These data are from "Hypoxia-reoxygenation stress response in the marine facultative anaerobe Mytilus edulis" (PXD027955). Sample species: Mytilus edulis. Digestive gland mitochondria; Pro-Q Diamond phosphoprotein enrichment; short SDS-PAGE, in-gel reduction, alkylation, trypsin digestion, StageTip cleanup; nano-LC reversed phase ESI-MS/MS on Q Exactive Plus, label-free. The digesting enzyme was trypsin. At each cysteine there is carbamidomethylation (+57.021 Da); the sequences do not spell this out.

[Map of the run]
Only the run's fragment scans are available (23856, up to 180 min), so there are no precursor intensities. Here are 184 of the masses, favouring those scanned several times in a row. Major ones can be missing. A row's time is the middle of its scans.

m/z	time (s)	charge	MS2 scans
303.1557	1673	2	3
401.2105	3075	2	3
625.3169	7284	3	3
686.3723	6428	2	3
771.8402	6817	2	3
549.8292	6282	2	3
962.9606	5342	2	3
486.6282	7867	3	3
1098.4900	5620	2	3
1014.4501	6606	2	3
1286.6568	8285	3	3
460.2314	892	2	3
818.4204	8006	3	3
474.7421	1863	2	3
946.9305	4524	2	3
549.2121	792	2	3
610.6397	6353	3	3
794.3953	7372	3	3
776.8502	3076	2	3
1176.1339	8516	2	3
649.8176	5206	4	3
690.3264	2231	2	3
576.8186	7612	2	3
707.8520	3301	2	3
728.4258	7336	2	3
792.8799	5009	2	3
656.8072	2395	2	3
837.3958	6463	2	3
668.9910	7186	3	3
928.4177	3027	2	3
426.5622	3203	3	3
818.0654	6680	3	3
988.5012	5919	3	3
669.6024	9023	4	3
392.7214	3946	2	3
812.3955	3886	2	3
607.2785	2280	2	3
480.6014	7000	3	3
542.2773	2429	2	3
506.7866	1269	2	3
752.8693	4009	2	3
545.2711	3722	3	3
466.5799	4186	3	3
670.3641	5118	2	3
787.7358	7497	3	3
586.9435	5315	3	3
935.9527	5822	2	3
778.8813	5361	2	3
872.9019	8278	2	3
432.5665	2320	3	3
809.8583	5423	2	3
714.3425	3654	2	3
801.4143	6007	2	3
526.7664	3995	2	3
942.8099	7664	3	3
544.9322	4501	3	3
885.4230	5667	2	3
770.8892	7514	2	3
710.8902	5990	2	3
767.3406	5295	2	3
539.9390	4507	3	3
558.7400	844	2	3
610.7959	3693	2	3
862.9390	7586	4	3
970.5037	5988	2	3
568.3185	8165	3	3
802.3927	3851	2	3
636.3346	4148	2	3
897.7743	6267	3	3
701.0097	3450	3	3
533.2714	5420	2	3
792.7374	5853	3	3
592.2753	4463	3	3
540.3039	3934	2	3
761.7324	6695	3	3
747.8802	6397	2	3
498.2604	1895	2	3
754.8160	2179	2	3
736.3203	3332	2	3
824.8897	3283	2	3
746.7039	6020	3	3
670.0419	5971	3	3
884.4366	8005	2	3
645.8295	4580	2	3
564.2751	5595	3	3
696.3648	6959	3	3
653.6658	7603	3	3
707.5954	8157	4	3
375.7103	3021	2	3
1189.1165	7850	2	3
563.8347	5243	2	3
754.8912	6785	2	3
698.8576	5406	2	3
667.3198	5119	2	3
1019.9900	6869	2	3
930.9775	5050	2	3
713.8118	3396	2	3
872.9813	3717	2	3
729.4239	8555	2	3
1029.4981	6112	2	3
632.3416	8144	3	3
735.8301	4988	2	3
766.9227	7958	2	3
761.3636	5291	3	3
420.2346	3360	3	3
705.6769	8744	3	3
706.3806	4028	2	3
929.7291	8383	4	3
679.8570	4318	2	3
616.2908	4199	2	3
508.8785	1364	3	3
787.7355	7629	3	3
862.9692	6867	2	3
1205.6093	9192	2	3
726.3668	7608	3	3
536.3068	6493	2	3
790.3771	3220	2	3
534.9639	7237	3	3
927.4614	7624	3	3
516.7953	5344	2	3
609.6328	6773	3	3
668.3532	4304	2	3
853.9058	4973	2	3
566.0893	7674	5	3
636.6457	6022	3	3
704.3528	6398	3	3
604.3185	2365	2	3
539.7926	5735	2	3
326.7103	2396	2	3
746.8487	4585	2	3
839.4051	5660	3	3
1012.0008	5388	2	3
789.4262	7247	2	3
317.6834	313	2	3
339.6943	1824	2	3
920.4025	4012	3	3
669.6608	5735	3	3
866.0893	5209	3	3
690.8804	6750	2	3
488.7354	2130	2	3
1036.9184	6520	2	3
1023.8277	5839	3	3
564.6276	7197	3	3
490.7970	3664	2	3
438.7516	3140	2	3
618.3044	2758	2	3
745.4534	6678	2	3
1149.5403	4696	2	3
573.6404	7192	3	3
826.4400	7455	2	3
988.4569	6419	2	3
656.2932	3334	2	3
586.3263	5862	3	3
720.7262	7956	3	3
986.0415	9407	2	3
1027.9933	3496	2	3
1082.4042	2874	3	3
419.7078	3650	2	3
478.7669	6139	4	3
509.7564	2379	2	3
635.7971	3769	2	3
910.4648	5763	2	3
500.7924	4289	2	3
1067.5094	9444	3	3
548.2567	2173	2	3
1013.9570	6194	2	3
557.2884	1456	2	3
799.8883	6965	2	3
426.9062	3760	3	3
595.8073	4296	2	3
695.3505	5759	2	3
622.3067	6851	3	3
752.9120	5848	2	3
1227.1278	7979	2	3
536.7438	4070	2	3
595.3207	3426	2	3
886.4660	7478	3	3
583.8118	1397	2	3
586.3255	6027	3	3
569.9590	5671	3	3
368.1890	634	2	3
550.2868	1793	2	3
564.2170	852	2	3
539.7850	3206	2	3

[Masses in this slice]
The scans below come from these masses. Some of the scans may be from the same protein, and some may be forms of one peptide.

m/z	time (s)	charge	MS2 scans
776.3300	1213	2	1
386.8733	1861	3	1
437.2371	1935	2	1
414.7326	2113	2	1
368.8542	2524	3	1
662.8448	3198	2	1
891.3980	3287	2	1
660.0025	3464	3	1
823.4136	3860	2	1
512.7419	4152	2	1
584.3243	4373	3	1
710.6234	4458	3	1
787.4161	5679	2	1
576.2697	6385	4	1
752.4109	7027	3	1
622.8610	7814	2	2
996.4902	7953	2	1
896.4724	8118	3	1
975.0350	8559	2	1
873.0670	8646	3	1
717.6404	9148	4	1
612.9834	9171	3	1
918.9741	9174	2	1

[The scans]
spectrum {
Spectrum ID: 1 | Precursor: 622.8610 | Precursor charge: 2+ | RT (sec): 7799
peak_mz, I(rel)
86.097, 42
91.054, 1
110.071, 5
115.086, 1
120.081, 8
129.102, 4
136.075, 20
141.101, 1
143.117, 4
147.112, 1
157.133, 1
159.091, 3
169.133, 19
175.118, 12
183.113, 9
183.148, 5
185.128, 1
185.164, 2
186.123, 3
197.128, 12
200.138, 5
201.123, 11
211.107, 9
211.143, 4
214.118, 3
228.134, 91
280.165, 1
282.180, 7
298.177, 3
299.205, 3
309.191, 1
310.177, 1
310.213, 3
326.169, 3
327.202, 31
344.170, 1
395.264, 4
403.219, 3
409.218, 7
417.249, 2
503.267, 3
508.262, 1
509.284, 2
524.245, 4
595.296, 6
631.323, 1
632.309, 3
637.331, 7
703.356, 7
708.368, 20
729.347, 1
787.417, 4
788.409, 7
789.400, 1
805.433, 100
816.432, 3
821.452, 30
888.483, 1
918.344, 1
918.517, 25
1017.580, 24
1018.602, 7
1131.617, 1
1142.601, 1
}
Peptide call: LNVLPLSFWR 99%
Fragment annotation: y6 at 805.43 | b2 at 228.13 | immonium L/I at 86.10 | b3 at 327.20 | y7 at 918.52 | y8 at 1017.58 | y1 at 175.12 | int(LS) at 201.12 | b2-NH3 at 211.11 | int(LS-H2O) at 183.11 | immonium F at 120.08 | y6-NH3 at 788.41 | y4 at 595.30 | int(LP-CO) at 183.15 | a2 at 200.14 | int(LP) at 211.14 | y6-H2O at 787.42 | int(NV) at 214.12 | int(PLS) at 298.18 | immonium W at 159.09 | a3 at 299.21 | y6^2 at 403.22 | int(VLP) at 310.21 | int(NV-CO) at 186.12 | b3-H2O at 309.19 | int(PLSFW) at 631.32 | int(PLS-H2O) at 280.17 | y2-NH3 at 344.17 | y9 at 1131.62 | b3-NH3 at 310.18 | y3 at 508.26

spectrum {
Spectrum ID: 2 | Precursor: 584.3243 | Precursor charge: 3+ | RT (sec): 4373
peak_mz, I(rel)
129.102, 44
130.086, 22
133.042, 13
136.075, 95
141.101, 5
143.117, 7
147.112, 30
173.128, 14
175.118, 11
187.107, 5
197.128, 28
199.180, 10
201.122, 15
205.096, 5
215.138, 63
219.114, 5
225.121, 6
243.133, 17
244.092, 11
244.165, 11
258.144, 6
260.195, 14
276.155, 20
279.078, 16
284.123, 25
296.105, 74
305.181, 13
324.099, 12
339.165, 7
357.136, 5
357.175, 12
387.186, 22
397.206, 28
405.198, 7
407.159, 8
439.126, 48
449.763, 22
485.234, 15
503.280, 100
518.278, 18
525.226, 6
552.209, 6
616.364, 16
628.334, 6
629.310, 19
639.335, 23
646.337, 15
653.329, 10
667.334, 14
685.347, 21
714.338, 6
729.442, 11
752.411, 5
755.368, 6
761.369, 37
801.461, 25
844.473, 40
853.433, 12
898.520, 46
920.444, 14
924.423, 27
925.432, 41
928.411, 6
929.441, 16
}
Peptide call: VTKPDGSPAPGELIEIK 90%
Fragment annotation: y8 at 898.52 | y1-H2O at 129.10 | y1 at 147.11 | y7 at 801.46 | y8^2 at 449.76 | y1-NH3 at 130.09 | b7 at 685.35 | b2 at 201.12 | y2 at 260.20 | a2 at 173.13 | b7-H2O at 667.33 | b9 at 853.43

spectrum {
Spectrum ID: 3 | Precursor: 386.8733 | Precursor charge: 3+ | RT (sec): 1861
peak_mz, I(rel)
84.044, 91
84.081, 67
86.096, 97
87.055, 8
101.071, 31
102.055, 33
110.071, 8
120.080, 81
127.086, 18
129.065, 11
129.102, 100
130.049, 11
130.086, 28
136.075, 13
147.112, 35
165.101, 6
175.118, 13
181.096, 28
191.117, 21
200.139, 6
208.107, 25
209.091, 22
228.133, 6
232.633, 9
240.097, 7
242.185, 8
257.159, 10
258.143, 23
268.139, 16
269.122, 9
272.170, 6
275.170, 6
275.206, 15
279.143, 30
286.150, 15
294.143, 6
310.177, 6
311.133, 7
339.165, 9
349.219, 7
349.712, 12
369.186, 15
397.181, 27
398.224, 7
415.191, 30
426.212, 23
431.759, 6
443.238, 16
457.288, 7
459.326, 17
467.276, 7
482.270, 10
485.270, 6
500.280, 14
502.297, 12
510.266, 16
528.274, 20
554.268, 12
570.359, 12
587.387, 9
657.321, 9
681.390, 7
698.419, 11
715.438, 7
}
Peptide call: ERELENLQK 99%
Fragment annotation: y1-H2O at 129.10 | immonium L/I at 86.10 | immonium E-H2O at 84.04 | immonium K-NH3 at 84.08 | y1 at 147.11 | a1 at 102.06 | immonium Q at 101.07 | b3 at 415.19 | y1-NH3 at 130.09 | b3-H2O at 397.18 | y2-NH3 at 258.14 | b4 at 528.27 | b4-H2O at 510.27 | b2-H2O at 268.14 | b2 at 286.15 | a4 at 500.28 | y4 at 502.30 | y2-H2O at 257.16 | b2-NH3 at 269.12 | b5 at 657.32 | immonium N at 87.06 | y4-NH3 at 485.27 | y2 at 275.17

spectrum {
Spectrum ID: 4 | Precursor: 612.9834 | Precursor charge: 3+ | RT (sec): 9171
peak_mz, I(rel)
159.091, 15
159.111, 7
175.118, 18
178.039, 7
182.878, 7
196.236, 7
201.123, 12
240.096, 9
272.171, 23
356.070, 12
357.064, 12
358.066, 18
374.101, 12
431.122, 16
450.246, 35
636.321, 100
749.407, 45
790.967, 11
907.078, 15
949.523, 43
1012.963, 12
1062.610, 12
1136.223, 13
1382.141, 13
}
Peptide call: EDM(+15.99)GIGGVLSLLWFQR 90%
Fragment annotation: y4 at 636.32 | y5 at 749.41 | y7 at 949.52 | y3 at 450.25 | y1 at 175.12 | b4-H2O at 431.12 | immonium W at 159.09 | y8 at 1062.61 | b3-H2O at 374.10 | int(LS) at 201.12

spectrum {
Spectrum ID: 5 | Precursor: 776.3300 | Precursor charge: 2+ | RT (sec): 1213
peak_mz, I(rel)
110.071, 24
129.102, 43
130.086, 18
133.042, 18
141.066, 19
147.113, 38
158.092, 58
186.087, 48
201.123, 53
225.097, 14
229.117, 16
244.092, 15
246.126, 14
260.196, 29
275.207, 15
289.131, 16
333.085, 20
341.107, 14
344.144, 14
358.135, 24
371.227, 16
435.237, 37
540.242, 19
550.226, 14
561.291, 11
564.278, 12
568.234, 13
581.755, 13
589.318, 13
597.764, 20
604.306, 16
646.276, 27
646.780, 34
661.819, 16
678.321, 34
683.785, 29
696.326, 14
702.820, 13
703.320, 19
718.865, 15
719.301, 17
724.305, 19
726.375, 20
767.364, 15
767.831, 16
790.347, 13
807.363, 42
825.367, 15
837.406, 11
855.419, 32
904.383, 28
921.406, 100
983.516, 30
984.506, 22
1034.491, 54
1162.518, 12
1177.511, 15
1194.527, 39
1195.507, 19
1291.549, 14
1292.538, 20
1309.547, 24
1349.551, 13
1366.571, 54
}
Peptide call: NAGDCLNENECKK 99%
Fragment annotation: y7 at 921.41 | a2 at 158.09 | y11 at 1366.57 | y8 at 1034.49 | b2 at 186.09 | y1-H2O at 129.10 | y6 at 807.36 | y9 at 1194.53 | y1 at 147.11 | y3 at 435.24 | y10-H2O^2 13C at 646.78 | y5 at 678.32 | y11^2 at 683.79 | y7-NH3 at 904.38 | y10-H2O^2 at 646.28 | y10 at 1309.55 | b4 at 358.14 | y9^2 at 597.76 | int(GDC) at 333.09 | immonium C(cam) at 133.04 | y1-NH3 at 130.09 | y12^2 at 719.30 | int(CK) at 289.13 | int(NE) at 244.09 | y2 at 275.21 | b3-H2O at 225.10 | b4-NH3 at 341.11 | y11-NH3 at 1349.55 | y4 at 564.28

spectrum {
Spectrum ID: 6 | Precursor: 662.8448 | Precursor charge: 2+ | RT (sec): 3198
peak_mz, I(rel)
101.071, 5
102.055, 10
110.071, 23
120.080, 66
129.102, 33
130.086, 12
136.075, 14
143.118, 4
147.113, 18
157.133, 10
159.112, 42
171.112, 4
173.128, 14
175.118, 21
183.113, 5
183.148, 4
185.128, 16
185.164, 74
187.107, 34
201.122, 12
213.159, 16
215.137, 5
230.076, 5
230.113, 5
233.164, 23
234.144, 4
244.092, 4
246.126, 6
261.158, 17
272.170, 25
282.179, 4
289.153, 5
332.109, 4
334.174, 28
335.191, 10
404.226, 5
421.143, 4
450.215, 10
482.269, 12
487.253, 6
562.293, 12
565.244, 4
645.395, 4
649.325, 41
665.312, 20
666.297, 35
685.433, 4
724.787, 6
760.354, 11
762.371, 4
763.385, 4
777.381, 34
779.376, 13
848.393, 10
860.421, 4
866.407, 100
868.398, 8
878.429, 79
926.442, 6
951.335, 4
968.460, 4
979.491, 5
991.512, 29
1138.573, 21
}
Peptide call: SVFLTQSGTGTAR 99%
Fragment annotation: y9 at 878.43 | immonium F at 120.08 | a2 at 159.11 | y7 at 649.33 | b2 at 187.11 | y8 at 777.38 | y10 at 991.51 | b3 at 334.17 | int(FL-CO) at 233.16 | y1 at 175.12 | y11 at 1138.57 | int(FL) at 261.16 | y6 at 562.29 | y8-NH3 at 760.35 | y5-H2O at 487.25 | y4 at 404.23 | int(TQ) at 230.11 | int(LT) at 215.14 | immonium Q at 101.07 | b7 at 763.39 | y9-H2O at 860.42

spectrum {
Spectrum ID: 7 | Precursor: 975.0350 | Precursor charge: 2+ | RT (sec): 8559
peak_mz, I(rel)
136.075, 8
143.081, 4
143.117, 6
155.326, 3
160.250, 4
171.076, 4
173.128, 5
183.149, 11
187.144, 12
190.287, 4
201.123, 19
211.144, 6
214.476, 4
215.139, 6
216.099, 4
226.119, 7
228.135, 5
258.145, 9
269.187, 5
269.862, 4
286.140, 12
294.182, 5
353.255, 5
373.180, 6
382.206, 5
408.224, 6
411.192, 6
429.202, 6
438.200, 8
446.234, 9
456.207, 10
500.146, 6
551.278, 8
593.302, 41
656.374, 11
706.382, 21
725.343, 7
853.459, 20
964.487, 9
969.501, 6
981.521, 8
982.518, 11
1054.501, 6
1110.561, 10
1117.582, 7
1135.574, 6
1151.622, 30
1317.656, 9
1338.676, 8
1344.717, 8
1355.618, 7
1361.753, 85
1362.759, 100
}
Peptide call: LSTDGLPIGLQFIGQNFK with an M+1 precursor 99%
Fragment annotation: y12 13C at 1362.76 | y12 at 1361.75 | y5 at 593.30 | y10 at 1151.62 | y6 at 706.38 | y7 at 853.46 | b2 at 201.12 | int(DGL) at 286.14 | y8 13C at 982.52 | int(PIGLQF) at 656.37 | int(LP-CO) at 183.15 | b5-H2O at 456.21 | y8-NH3 at 964.49 | y8 at 981.52 | y12-NH3 at 1344.72 | y3 at 408.22 | int(LP) at 211.14 | y2 at 294.18 | a2 at 173.13

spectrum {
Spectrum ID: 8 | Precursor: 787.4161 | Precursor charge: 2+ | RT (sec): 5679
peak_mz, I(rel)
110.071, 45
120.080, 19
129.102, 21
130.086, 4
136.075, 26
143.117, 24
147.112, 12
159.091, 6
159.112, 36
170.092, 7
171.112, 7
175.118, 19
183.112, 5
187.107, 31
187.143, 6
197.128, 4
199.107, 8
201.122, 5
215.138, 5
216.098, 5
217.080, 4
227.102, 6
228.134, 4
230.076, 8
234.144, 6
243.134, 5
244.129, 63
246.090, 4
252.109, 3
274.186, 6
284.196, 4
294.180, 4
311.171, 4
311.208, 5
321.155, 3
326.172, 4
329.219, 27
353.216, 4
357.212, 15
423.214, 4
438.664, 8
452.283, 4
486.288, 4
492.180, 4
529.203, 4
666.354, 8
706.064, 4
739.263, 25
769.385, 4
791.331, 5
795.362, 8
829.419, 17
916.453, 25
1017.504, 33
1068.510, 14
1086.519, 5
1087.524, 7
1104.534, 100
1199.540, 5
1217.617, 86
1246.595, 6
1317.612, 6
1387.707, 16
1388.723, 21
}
Peptide call: SVGILSTSYTNLYR 99%
Fragment annotation: y9 at 1104.53 | y10 at 1217.62 | b3 at 244.13 | a2 at 159.11 | y8 at 1017.50 | b2 at 187.11 | a4 at 329.22 | immonium Y at 136.08 | y7 at 916.45 | int(GI-CO) at 143.12 | y1 at 175.12 | y6 at 829.42 | y12 at 1387.71 | b4 at 357.21 | y5 at 666.35 | int(GI) at 171.11 | int(LS) at 201.12 | y9-H2O at 1086.52 | int(TN) at 216.10 | int(LS-H2O) at 183.11 | b5-H2O at 452.28 | int(NL) at 228.13 | int(GIL) at 284.20 | y2-NH3 at 321.16

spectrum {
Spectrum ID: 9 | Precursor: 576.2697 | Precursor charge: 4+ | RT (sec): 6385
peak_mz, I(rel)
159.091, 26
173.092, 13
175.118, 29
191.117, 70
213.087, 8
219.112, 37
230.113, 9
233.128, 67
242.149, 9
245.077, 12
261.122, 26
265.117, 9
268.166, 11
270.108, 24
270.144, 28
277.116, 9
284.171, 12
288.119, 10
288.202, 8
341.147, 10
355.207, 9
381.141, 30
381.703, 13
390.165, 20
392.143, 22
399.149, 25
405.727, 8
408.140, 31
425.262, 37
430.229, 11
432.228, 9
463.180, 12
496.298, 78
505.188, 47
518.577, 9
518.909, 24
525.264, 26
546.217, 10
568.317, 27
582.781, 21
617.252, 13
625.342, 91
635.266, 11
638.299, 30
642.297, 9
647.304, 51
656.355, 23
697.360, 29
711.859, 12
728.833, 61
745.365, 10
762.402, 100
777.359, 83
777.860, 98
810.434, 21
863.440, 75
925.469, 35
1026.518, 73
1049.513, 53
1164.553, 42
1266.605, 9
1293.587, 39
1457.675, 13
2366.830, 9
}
Peptide call: no reliable match
Several fragments fit a peptide of similar m/z: AFEDATLPYEDWTHEAHLR (4+, m/z 576.02): y1 at 175.12 | b2 at 219.11 | y2 at 288.20 | y3 at 425.26 | b4 at 463.18 | y4 at 496.30 | y5 at 625.34 | b6 at 635.27 | y6 at 762.40 | y9 at 1164.55

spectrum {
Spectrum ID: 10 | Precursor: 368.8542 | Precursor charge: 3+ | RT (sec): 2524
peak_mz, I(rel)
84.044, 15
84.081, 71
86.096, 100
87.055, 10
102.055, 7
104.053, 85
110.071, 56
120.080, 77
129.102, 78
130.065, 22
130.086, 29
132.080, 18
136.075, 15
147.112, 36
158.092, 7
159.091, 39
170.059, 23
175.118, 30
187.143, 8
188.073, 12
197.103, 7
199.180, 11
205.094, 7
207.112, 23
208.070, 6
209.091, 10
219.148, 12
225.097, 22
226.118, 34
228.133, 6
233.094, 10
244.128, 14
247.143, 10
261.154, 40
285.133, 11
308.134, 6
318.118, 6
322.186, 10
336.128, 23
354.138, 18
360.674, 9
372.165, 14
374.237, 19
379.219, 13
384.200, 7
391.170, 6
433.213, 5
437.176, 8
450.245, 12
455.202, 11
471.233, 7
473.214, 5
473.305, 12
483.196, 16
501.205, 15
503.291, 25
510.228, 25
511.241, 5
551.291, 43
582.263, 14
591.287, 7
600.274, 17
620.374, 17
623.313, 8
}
Peptide call: MESHFVINK 99%
Fragment annotation: immonium L/I at 86.10 | immonium M at 104.05 | y1-H2O at 129.10 | immonium F at 120.08 | immonium K-NH3 at 84.08 | immonium H at 110.07 | y2 at 261.15 | y1 at 147.11 | y1-NH3 at 130.09 | int(ESH-H2O) at 336.13 | y3 at 374.24 | int(ESH) at 354.14 | y5 at 620.37 | int(ESHF) at 501.21 | immonium E-H2O at 84.04 | y2-NH3 at 244.13 | int(SHF) at 372.17 | y6^2 at 379.22 | y4 at 473.31 | a2 at 233.09 | immonium N at 87.06 | int(HFV) at 384.20 | int(SHFV) at 471.23 | immonium E at 102.06

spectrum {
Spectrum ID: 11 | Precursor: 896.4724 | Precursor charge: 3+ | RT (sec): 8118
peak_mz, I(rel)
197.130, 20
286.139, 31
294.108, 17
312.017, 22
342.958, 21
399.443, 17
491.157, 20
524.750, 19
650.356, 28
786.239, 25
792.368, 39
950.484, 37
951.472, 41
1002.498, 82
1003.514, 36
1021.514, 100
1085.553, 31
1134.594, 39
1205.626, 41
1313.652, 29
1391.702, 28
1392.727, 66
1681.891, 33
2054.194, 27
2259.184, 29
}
Peptide call: no reliable match

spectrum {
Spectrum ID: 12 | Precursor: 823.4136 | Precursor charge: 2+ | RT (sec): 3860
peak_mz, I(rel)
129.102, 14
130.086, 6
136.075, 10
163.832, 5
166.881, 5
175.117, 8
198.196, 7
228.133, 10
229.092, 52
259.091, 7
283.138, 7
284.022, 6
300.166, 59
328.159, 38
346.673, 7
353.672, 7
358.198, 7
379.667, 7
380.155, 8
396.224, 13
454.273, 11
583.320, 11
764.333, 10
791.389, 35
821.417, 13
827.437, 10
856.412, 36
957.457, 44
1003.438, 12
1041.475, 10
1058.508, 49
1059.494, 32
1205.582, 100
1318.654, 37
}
Peptide call: GGNVIFTTGTDEHGLK 99%
Fragment annotation: y11 at 1205.58 | a4 at 300.17 | b3 at 229.09 | y10 at 1058.51 | y9 at 957.46 | b4 at 328.16 | y12 at 1318.65 | y8 at 856.41 | y1-H2O at 129.10 | y5 at 583.32 | y4 at 454.27 | y10-NH3 at 1041.48 | y1-NH3 at 130.09

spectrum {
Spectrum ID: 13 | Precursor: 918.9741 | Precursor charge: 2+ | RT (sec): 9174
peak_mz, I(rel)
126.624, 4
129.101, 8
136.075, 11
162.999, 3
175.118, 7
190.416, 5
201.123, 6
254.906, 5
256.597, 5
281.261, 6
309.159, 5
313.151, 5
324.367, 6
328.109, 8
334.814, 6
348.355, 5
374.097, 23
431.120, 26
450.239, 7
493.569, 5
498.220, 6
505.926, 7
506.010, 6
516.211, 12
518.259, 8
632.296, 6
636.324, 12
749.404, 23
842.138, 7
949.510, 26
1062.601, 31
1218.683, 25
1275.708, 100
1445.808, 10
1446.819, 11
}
The same neutral mass as scan 4, in a different charge state and at about the same time. Shared peaks include that scan's y1, y3, y4, y5, y7 and y8.
Peptide call: EDM(+15.99)GIGGVLSLLWFQR 90%
Fragment annotation: y11 at 1275.71 | y8 at 1062.60 | b4-H2O at 431.12 | y7 at 949.51 | y10 at 1218.68 | y5 at 749.40 | b3-H2O at 374.10 | y4 at 636.32 | y13 13C at 1446.82 | y13 at 1445.81 | b3-CH4SO at 328.11 | y1 at 175.12 | y3 at 450.24 | int(LS) at 201.12

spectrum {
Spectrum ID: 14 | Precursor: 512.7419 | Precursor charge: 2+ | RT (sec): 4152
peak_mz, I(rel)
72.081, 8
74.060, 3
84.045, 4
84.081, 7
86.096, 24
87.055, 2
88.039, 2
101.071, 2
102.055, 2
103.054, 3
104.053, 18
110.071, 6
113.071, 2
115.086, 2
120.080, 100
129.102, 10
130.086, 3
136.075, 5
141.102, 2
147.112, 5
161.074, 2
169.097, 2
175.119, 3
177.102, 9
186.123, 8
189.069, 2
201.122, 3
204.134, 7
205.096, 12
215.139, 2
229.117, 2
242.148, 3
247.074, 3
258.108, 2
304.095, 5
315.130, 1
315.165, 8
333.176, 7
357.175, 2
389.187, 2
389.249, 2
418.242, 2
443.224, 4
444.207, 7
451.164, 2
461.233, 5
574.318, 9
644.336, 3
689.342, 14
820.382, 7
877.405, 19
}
Peptide call: FGMDLQEGK 99%
Fragment annotation: immonium F at 120.08 | immonium L/I at 86.10 | y8 at 877.41 | immonium M at 104.05 | y6 at 689.34 | b2 at 205.10 | y1-H2O at 129.10 | a2 at 177.10 | y5 at 574.32 | y2-H2O at 186.12 | y3-H2O at 315.17 | immonium K-NH3 at 84.08 | y7 at 820.38 | y2 at 204.13 | y3 at 333.18 | y4-NH3 at 444.21 | int(GMD) at 304.10 | y1 at 147.11 | y4 at 461.23 | immonium E-H2O at 84.05 | y4-H2O at 443.22 | y1-NH3 at 130.09 | int(LQ) at 242.15 | int(DL-CO) at 201.12 | int(MD) at 247.07 | immonium Q at 101.07 | immonium E at 102.06 | immonium D at 88.04 | int(DLQ) at 357.18 | int(QE) at 258.11 | b4 at 451.16 | int(GM) at 189.07 | int(GM-CO) at 161.07 | int(DL) at 229.12 | int(QEG) at 315.13

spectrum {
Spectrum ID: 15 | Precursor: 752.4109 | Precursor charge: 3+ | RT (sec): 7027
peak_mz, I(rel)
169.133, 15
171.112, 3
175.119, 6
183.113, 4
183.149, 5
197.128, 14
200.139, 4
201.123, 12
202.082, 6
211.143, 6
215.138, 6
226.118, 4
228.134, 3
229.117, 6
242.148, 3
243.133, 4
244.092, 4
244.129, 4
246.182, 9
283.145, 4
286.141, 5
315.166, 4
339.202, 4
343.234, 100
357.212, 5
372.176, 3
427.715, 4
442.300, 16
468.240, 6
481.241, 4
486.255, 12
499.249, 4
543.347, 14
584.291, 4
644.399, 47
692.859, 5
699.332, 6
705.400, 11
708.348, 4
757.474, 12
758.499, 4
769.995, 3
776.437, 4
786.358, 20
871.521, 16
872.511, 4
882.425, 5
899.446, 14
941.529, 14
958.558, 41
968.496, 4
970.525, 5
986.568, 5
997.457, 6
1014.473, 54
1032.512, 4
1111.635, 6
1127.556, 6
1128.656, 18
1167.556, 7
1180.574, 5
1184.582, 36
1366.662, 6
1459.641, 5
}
Peptide call: DKLEGNELDLGLSNLTTVPVK 99%
Fragment annotation: y3 at 343.23 | b9 at 1014.47 | y6 at 644.40 | y9 at 958.56 | b11 at 1184.58 | b7 at 786.36 | y11 at 1128.66 | y8 at 871.52 | y4 at 442.30 | int(VP-CO) at 169.13 | b8 at 899.45 | y9-NH3 at 941.53 | y5 at 543.35 | int(VP) at 197.13 | y7 at 757.47 | b4 at 486.26 | int(LS) at 201.12 | y2 at 246.18 | b11-NH3 at 1167.56 | int(SN) at 202.08 | b10 at 1127.56 | int(LT) at 215.14 | b13-H2O at 1366.66 | int(LD) at 229.12 | b4-H2O at 468.24 | b9-NH3 at 997.46 | y11-NH3 at 1111.64 | b13^2 at 692.86 | int(DLG) at 286.14 | b3 at 357.21 | b8-NH3 at 882.43 | b3-H2O at 339.20 | int(NE) at 244.09 | int(LS-H2O) at 183.11 | int(LSN) at 315.17 | b2 at 244.13 | b11-NH3^2 at 584.29 | int(NL-CO) at 200.14 | b2-H2O at 226.12 | int(LE) at 243.13 | int(LG) at 171.11 | int(NL) at 228.13

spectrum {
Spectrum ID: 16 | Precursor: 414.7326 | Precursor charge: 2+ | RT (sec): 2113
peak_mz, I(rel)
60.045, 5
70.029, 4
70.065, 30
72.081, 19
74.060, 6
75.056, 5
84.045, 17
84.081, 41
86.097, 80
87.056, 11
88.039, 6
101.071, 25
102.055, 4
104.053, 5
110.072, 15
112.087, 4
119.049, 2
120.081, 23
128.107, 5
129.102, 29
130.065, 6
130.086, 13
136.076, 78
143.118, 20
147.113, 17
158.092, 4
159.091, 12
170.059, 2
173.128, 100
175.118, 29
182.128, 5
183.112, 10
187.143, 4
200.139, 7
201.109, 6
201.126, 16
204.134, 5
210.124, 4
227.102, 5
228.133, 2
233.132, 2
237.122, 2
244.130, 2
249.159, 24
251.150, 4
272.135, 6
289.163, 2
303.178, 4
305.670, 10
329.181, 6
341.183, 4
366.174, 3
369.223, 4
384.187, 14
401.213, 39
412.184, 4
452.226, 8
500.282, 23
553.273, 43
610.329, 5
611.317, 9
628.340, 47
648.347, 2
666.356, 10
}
Peptide call: SIQVPER 95%
Fragment annotation: a2 at 173.13 | immonium L/I at 86.10 | y5 at 628.34 | y3 at 401.21 | immonium P at 70.07 | y1 at 175.12 | immonium Q at 101.07 | y4 at 500.28 | immonium V at 72.08 | immonium E-H2O at 84.05 | b2 at 201.13 | y3-NH3 at 384.19 | b2-H2O at 183.11 | y5-H2O^2 at 305.67 | y5-NH3 at 611.32 | int(QV-CO) at 200.14 | b3 at 329.18 | int(PE) at 227.10 | y5-H2O at 610.33 | a1 at 60.05 | immonium R-NH3 at 112.09 | immonium E at 102.06 | y1-NH3 at 158.09 | int(QV) at 228.13

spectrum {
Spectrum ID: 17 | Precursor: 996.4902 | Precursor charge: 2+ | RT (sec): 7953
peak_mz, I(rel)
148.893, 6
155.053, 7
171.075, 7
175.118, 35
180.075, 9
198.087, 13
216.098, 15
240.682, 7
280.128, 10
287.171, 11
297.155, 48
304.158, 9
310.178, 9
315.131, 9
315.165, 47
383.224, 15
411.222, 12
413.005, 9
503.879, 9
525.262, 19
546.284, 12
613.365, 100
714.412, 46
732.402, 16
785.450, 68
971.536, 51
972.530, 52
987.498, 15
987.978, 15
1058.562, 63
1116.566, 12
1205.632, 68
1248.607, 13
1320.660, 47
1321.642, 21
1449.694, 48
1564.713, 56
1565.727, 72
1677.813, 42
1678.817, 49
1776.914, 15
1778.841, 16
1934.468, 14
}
Peptide call: QSVIDEDFSWATPIVER 99%
Fragment annotation: y5 at 613.37 | y13 13C at 1565.73 | y10 at 1205.63 | y7 at 785.45 | y9 at 1058.56 | y13 at 1564.71 | y8 at 971.54 | y14 13C at 1678.82 | b3-H2O at 297.16 | y12 at 1449.69 | b3 at 315.17 | y11 at 1320.66 | y6 at 714.41 | y14 at 1677.81 | y1 at 175.12 | b5-H2O at 525.26 | b2 at 216.10 | prec-NH3^2 at 987.98 | b2-H2O at 198.09 | b4-NH3 at 411.22 | a3 at 287.17 | y2 at 304.16

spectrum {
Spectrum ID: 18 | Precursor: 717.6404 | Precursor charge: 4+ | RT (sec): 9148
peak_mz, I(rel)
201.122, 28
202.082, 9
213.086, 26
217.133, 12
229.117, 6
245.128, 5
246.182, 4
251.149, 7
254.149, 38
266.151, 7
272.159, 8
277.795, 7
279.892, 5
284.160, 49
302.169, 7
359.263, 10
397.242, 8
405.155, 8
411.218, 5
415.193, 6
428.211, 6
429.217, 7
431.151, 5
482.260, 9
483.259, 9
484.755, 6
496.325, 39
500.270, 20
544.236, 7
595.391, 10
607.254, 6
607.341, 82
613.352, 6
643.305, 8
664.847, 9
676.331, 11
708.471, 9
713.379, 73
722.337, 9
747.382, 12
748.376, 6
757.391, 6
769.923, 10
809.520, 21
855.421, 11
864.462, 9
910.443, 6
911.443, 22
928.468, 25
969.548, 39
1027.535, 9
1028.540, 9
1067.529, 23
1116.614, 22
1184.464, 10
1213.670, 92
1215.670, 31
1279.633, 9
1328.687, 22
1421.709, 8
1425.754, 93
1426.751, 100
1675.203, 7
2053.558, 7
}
Peptide call: ATVLDLSNNVISTLPDPFCTLVHLVK with an M+1 precursor 99%
Fragment annotation: y12 13C at 1426.75 | y12 at 1425.75 | y10 at 1213.67 | y10^2 at 607.34 | y12^2 at 713.38 | int(IST-H2O) at 284.16 | y8 at 969.55 | y4 at 496.33 | b3-H2O at 254.15 | int(TV) at 201.12 | int(PD) at 213.09 | b9 at 928.47 | b9-NH3 at 911.44 | b13 at 1328.69 | y9 at 1116.61 | y7 at 809.52 | b5 at 500.27 | int(PF-CO) at 217.13 | y3 at 359.26 | y5 at 595.39 | y13^2 at 769.92 | b10 13C at 1028.54 | int(SN) at 202.08 | b5-H2O at 482.26 | y11^2 at 664.85 | b10 at 1027.54 | y6 at 708.47 | b3 at 272.16 | int(PFC) at 405.16 | int(IST) at 302.17 | int(HL) at 251.15 | b6 at 613.35 | b9-H2O at 910.44 | int(SNNV) at 415.19 | int(LD) at 229.12 | int(PF) at 245.13 | y2 at 246.18

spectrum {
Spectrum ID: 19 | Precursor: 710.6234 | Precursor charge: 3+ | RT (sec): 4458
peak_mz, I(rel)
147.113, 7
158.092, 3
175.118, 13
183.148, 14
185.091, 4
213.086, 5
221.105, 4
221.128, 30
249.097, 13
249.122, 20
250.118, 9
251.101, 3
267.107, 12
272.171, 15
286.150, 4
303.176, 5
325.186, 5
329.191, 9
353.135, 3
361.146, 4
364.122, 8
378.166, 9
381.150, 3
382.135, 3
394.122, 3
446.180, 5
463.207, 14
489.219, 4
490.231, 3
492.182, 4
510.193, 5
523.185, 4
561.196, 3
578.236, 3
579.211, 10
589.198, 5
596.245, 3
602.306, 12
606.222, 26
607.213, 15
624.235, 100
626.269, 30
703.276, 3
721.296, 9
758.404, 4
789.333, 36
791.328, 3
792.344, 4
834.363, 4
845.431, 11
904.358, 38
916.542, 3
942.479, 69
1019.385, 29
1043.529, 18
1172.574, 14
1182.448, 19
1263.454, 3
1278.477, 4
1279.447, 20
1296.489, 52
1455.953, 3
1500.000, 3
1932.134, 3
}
Peptide call: EHDQNPINYDDYYCQR 99%
Fragment annotation: b5 at 624.24 | y9 at 1296.49 | y6 at 904.36 | y5 at 789.33 | y4 at 626.27 | y7 at 1019.39 | b5-H2O at 606.22 | y8 at 1182.45 | b5-NH3 at 607.21 | y3 at 463.21 | y1 at 175.12 | b2-H2O at 249.10 | b2 at 267.11 | b3-H2O at 364.12 | y3-NH3 at 446.18 | y2 at 303.18 | int(NPI) at 325.19 | b4 at 510.19 | y2-NH3 at 286.15 | y9-H2O at 1278.48 | b6^2 at 361.15 | b7 at 834.36 | b4-H2O at 492.18 | b6-H2O at 703.28 | int(HDQ) at 381.15 | y1-NH3 at 158.09 | b3 at 382.14 | int(YDD) at 394.12

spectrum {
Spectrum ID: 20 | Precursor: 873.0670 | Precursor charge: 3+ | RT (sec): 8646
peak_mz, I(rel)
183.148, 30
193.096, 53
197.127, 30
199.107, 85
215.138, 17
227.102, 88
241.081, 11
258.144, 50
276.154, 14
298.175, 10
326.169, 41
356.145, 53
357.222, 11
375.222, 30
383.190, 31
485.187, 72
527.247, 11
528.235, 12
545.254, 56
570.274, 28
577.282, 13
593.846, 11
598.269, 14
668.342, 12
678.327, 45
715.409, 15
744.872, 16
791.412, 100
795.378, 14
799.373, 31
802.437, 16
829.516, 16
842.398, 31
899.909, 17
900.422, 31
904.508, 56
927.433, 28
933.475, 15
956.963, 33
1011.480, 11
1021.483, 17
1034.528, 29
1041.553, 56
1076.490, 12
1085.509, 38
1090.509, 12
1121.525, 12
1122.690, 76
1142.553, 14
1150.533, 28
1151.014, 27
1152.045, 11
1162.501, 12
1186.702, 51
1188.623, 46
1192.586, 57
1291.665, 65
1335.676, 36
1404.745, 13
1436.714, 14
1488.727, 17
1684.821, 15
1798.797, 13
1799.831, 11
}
Peptide call: none found

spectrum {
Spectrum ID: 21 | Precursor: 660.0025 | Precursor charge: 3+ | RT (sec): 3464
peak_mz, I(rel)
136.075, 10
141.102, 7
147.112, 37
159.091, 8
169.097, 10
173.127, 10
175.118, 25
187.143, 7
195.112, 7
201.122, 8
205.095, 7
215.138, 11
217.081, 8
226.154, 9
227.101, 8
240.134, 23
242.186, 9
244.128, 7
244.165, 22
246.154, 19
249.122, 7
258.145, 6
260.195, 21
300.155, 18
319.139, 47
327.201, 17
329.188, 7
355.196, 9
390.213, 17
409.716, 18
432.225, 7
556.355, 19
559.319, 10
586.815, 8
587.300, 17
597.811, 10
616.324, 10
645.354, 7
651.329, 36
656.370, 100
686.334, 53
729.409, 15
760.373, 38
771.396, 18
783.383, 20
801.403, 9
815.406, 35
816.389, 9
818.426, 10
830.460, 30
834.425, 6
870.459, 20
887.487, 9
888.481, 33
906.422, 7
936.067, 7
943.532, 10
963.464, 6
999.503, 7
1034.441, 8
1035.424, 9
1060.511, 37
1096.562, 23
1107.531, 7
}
Peptide call: KLESMNEDSITIDKEPK with an M+1 precursor 98%
Fragment annotation: y12-NH3^2 at 686.33 | y13^2 at 760.37 | y1 at 147.11 | y7 at 830.46 | y2 at 244.17 | y5-NH3^2 at 300.16 | y6 at 729.41 | y8 at 943.53 | y5 at 616.32 | y3-H2O at 355.20 | b2 at 242.19 | y2-H2O at 226.15 | b9 at 1034.44

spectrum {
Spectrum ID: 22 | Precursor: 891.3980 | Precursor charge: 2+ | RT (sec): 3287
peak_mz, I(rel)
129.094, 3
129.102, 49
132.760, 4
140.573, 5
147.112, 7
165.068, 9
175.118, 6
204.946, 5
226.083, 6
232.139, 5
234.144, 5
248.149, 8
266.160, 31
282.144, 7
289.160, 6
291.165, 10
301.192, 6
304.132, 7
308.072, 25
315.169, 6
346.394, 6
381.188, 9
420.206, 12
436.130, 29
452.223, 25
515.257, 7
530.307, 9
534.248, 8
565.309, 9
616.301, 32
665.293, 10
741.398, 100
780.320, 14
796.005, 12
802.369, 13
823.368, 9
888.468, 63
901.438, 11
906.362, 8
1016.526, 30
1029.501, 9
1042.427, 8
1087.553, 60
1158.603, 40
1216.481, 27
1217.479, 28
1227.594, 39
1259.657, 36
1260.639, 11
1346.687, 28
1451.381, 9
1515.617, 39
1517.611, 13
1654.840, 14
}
Peptide call: M(+15.99)CQSTAAQFPNAVQGR 90%
Fragment annotation: y7 at 741.40 | y8 at 888.47 | y10 at 1087.55 | y11 at 1158.60 | y12 at 1259.66 | y9 at 1016.53 | b3 at 436.13 | y13 at 1346.69 | b2 at 308.07 | y5 at 530.31 | y1 at 175.12 | y2 at 232.14
Looks chimeric with: HKDAISSFDDMNEGSK (2+, m/z 890.89): y1 at 147.11 | y2 at 234.14 | b2 at 266.16 | y3 at 291.17 | b3 at 381.19 | y4 at 420.21 | b4 at 452.22 | y5 at 534.25 | b5 at 565.31 | y6 at 665.29 | y7 at 780.32 | y11 at 1216.48 | y14 at 1515.62

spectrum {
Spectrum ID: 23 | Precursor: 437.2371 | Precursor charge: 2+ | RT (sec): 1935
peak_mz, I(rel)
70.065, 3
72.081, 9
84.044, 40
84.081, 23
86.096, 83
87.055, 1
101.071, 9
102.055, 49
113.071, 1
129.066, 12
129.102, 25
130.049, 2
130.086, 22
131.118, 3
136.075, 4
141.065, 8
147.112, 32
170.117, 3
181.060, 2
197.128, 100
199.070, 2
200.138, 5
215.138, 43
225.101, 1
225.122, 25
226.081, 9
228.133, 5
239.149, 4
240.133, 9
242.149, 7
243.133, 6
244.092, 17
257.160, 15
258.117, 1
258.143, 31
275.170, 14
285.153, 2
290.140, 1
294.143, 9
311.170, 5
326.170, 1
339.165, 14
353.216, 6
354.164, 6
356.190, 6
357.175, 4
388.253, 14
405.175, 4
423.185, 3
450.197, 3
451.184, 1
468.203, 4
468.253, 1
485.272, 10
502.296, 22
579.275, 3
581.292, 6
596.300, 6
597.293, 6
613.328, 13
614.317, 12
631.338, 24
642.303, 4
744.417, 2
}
Compared with scan 3, this peptide measures about 285.14 Da lighter. Recurring here: that scan's y1, y2 and y4. Moved by the same mass: that scan's b4 to 243.13 (b2 here).
Peptide call: ELENLQK 99%
Fragment annotation: immonium L/I at 86.10 | a1 at 102.06 | a2 at 215.14 | immonium E-H2O at 84.04 | y1 at 147.11 | y2-NH3 at 258.14 | y1-H2O at 129.10 | b2-H2O at 225.12 | y5 at 631.34 | immonium K-NH3 at 84.08 | y4 at 502.30 | y1-NH3 at 130.09 | int(EN) at 244.09 | y2-H2O at 257.16 | y2 at 275.17 | int(LEN-H2O) at 339.17 | y3 at 388.25 | y5-H2O at 613.33 | y5-NH3 at 614.32 | y4-NH3 at 485.27 | immonium Q at 101.07 | int(EN-H2O) at 226.08 | int(LQ) at 242.15 | b5-H2O at 581.29 | b2 at 243.13 | int(NLQ) at 356.19 | b3-H2O at 354.16 | int(NL-CO) at 200.14 | int(NL) at 228.13 | int(LEN) at 357.18 | b4-H2O at 468.20 | y6 at 744.42 | immonium N at 87.06

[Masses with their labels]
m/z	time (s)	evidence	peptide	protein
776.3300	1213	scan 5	NAGDCLNENECKK	Leucine-rich repeat-containing protein 59 (A0A8S3SCM0)
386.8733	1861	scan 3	ERELENLQK	Leucine-rich repeat-containing protein 59 (A0A8S3SCM0)
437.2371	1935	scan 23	ELENLQK	Leucine-rich repeat-containing protein 59 (A0A8S3SCM0)
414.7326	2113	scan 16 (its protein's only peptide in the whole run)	SIQVPER	Uncharacterized protein (A0A8S3RF65) (rests on one peptide)
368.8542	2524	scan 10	MESHFVINK	ERGIC1 (A0A8S3QZH7)
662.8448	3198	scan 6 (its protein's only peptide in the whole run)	SVFLTQSGTGTAR	UFL1 (A0A8S3TWX4) (rests on one peptide)
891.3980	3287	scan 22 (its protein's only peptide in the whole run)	M(+15.99)CQSTAAQFPNAVQGR	MRPL37 (A0A8S3SK19) (rests on one peptide)
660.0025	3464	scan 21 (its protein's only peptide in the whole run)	KLESMNEDSITIDKEPK with an M+1 precursor	Large ribosomal subunit protein uL30m (A0A8S3R8B4) (rests on one peptide)
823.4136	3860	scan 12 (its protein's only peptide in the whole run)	GGNVIFTTGTDEHGLK	Methionine--tRNA ligase, mitochondrial (A0A8S3V6V6) (rests on one peptide)
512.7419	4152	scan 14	FGMDLQEGK	ERGIC1 (A0A8S3QZH7)
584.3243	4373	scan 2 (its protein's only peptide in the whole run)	VTKPDGSPAPGELIEIK	Uncharacterized protein (A0A8S3RNE5) (rests on one peptide)
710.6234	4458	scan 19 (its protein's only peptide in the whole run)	EHDQNPINYDDYYCQR	Uncharacterized protein (A0A8S3U132) (rests on one peptide)
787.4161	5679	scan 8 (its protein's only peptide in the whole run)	SVGILSTSYTNLYR	DENN domain-containing protein 11 (A0A8S3RFP9) (rests on one peptide)
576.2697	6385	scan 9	unknown	-
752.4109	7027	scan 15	DKLEGNELDLGLSNLTTVPVK	Leucine-rich repeat-containing protein 59 (A0A8S3SCM0)
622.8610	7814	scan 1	LNVLPLSFWR	Leucine-rich repeat-containing protein 59 (A0A8S3SCM0)
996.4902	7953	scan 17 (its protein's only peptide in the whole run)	QSVIDEDFSWATPIVER	Large ribosomal subunit protein uL30m (A0A8S3R8B4) (rests on one peptide)
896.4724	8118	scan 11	unknown	-
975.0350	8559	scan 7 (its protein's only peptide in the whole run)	LSTDGLPIGLQFIGQNFK with an M+1 precursor	Glutamyl-tRNA(Gln) amidotransferase subunit A, mitochondrial (A0A8S3R6D2) (rests on one peptide)
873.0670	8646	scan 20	unknown	-
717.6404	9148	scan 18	ATVLDLSNNVISTLPDPFCTLVHLVK with an M+1 precursor	Leucine-rich repeat-containing protein 59 (A0A8S3SCM0)
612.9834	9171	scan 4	EDM(+15.99)GIGGVLSLLWFQR	ATP citrate synthase (A0A8S3TIU1)
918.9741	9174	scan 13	EDM(+15.99)GIGGVLSLLWFQR	ATP citrate synthase (A0A8S3TIU1)

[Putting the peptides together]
- Scans 1, 3, 5, 15, 18 and 23: 6 peptides of Leucine-rich repeat-containing protein 59 (MEDL_29533, A0A8S3SCM0). These scans cover residues 8-28, 36-61, 92-101, 122-134 and 161-169 of its 291 residues.
- Scans 10 and 14: 2 peptides of ERGIC1 (MEDL_16667, A0A8S3QZH7). These scans cover residues 116-124 and 154-162 of its 325 residues.
- Scans 17 and 21: 2 peptides of Large ribosomal subunit protein uL30m (MEDL_17889, A0A8S3R8B4). These scans cover residues 30-46 and 149-165 of its 225 residues.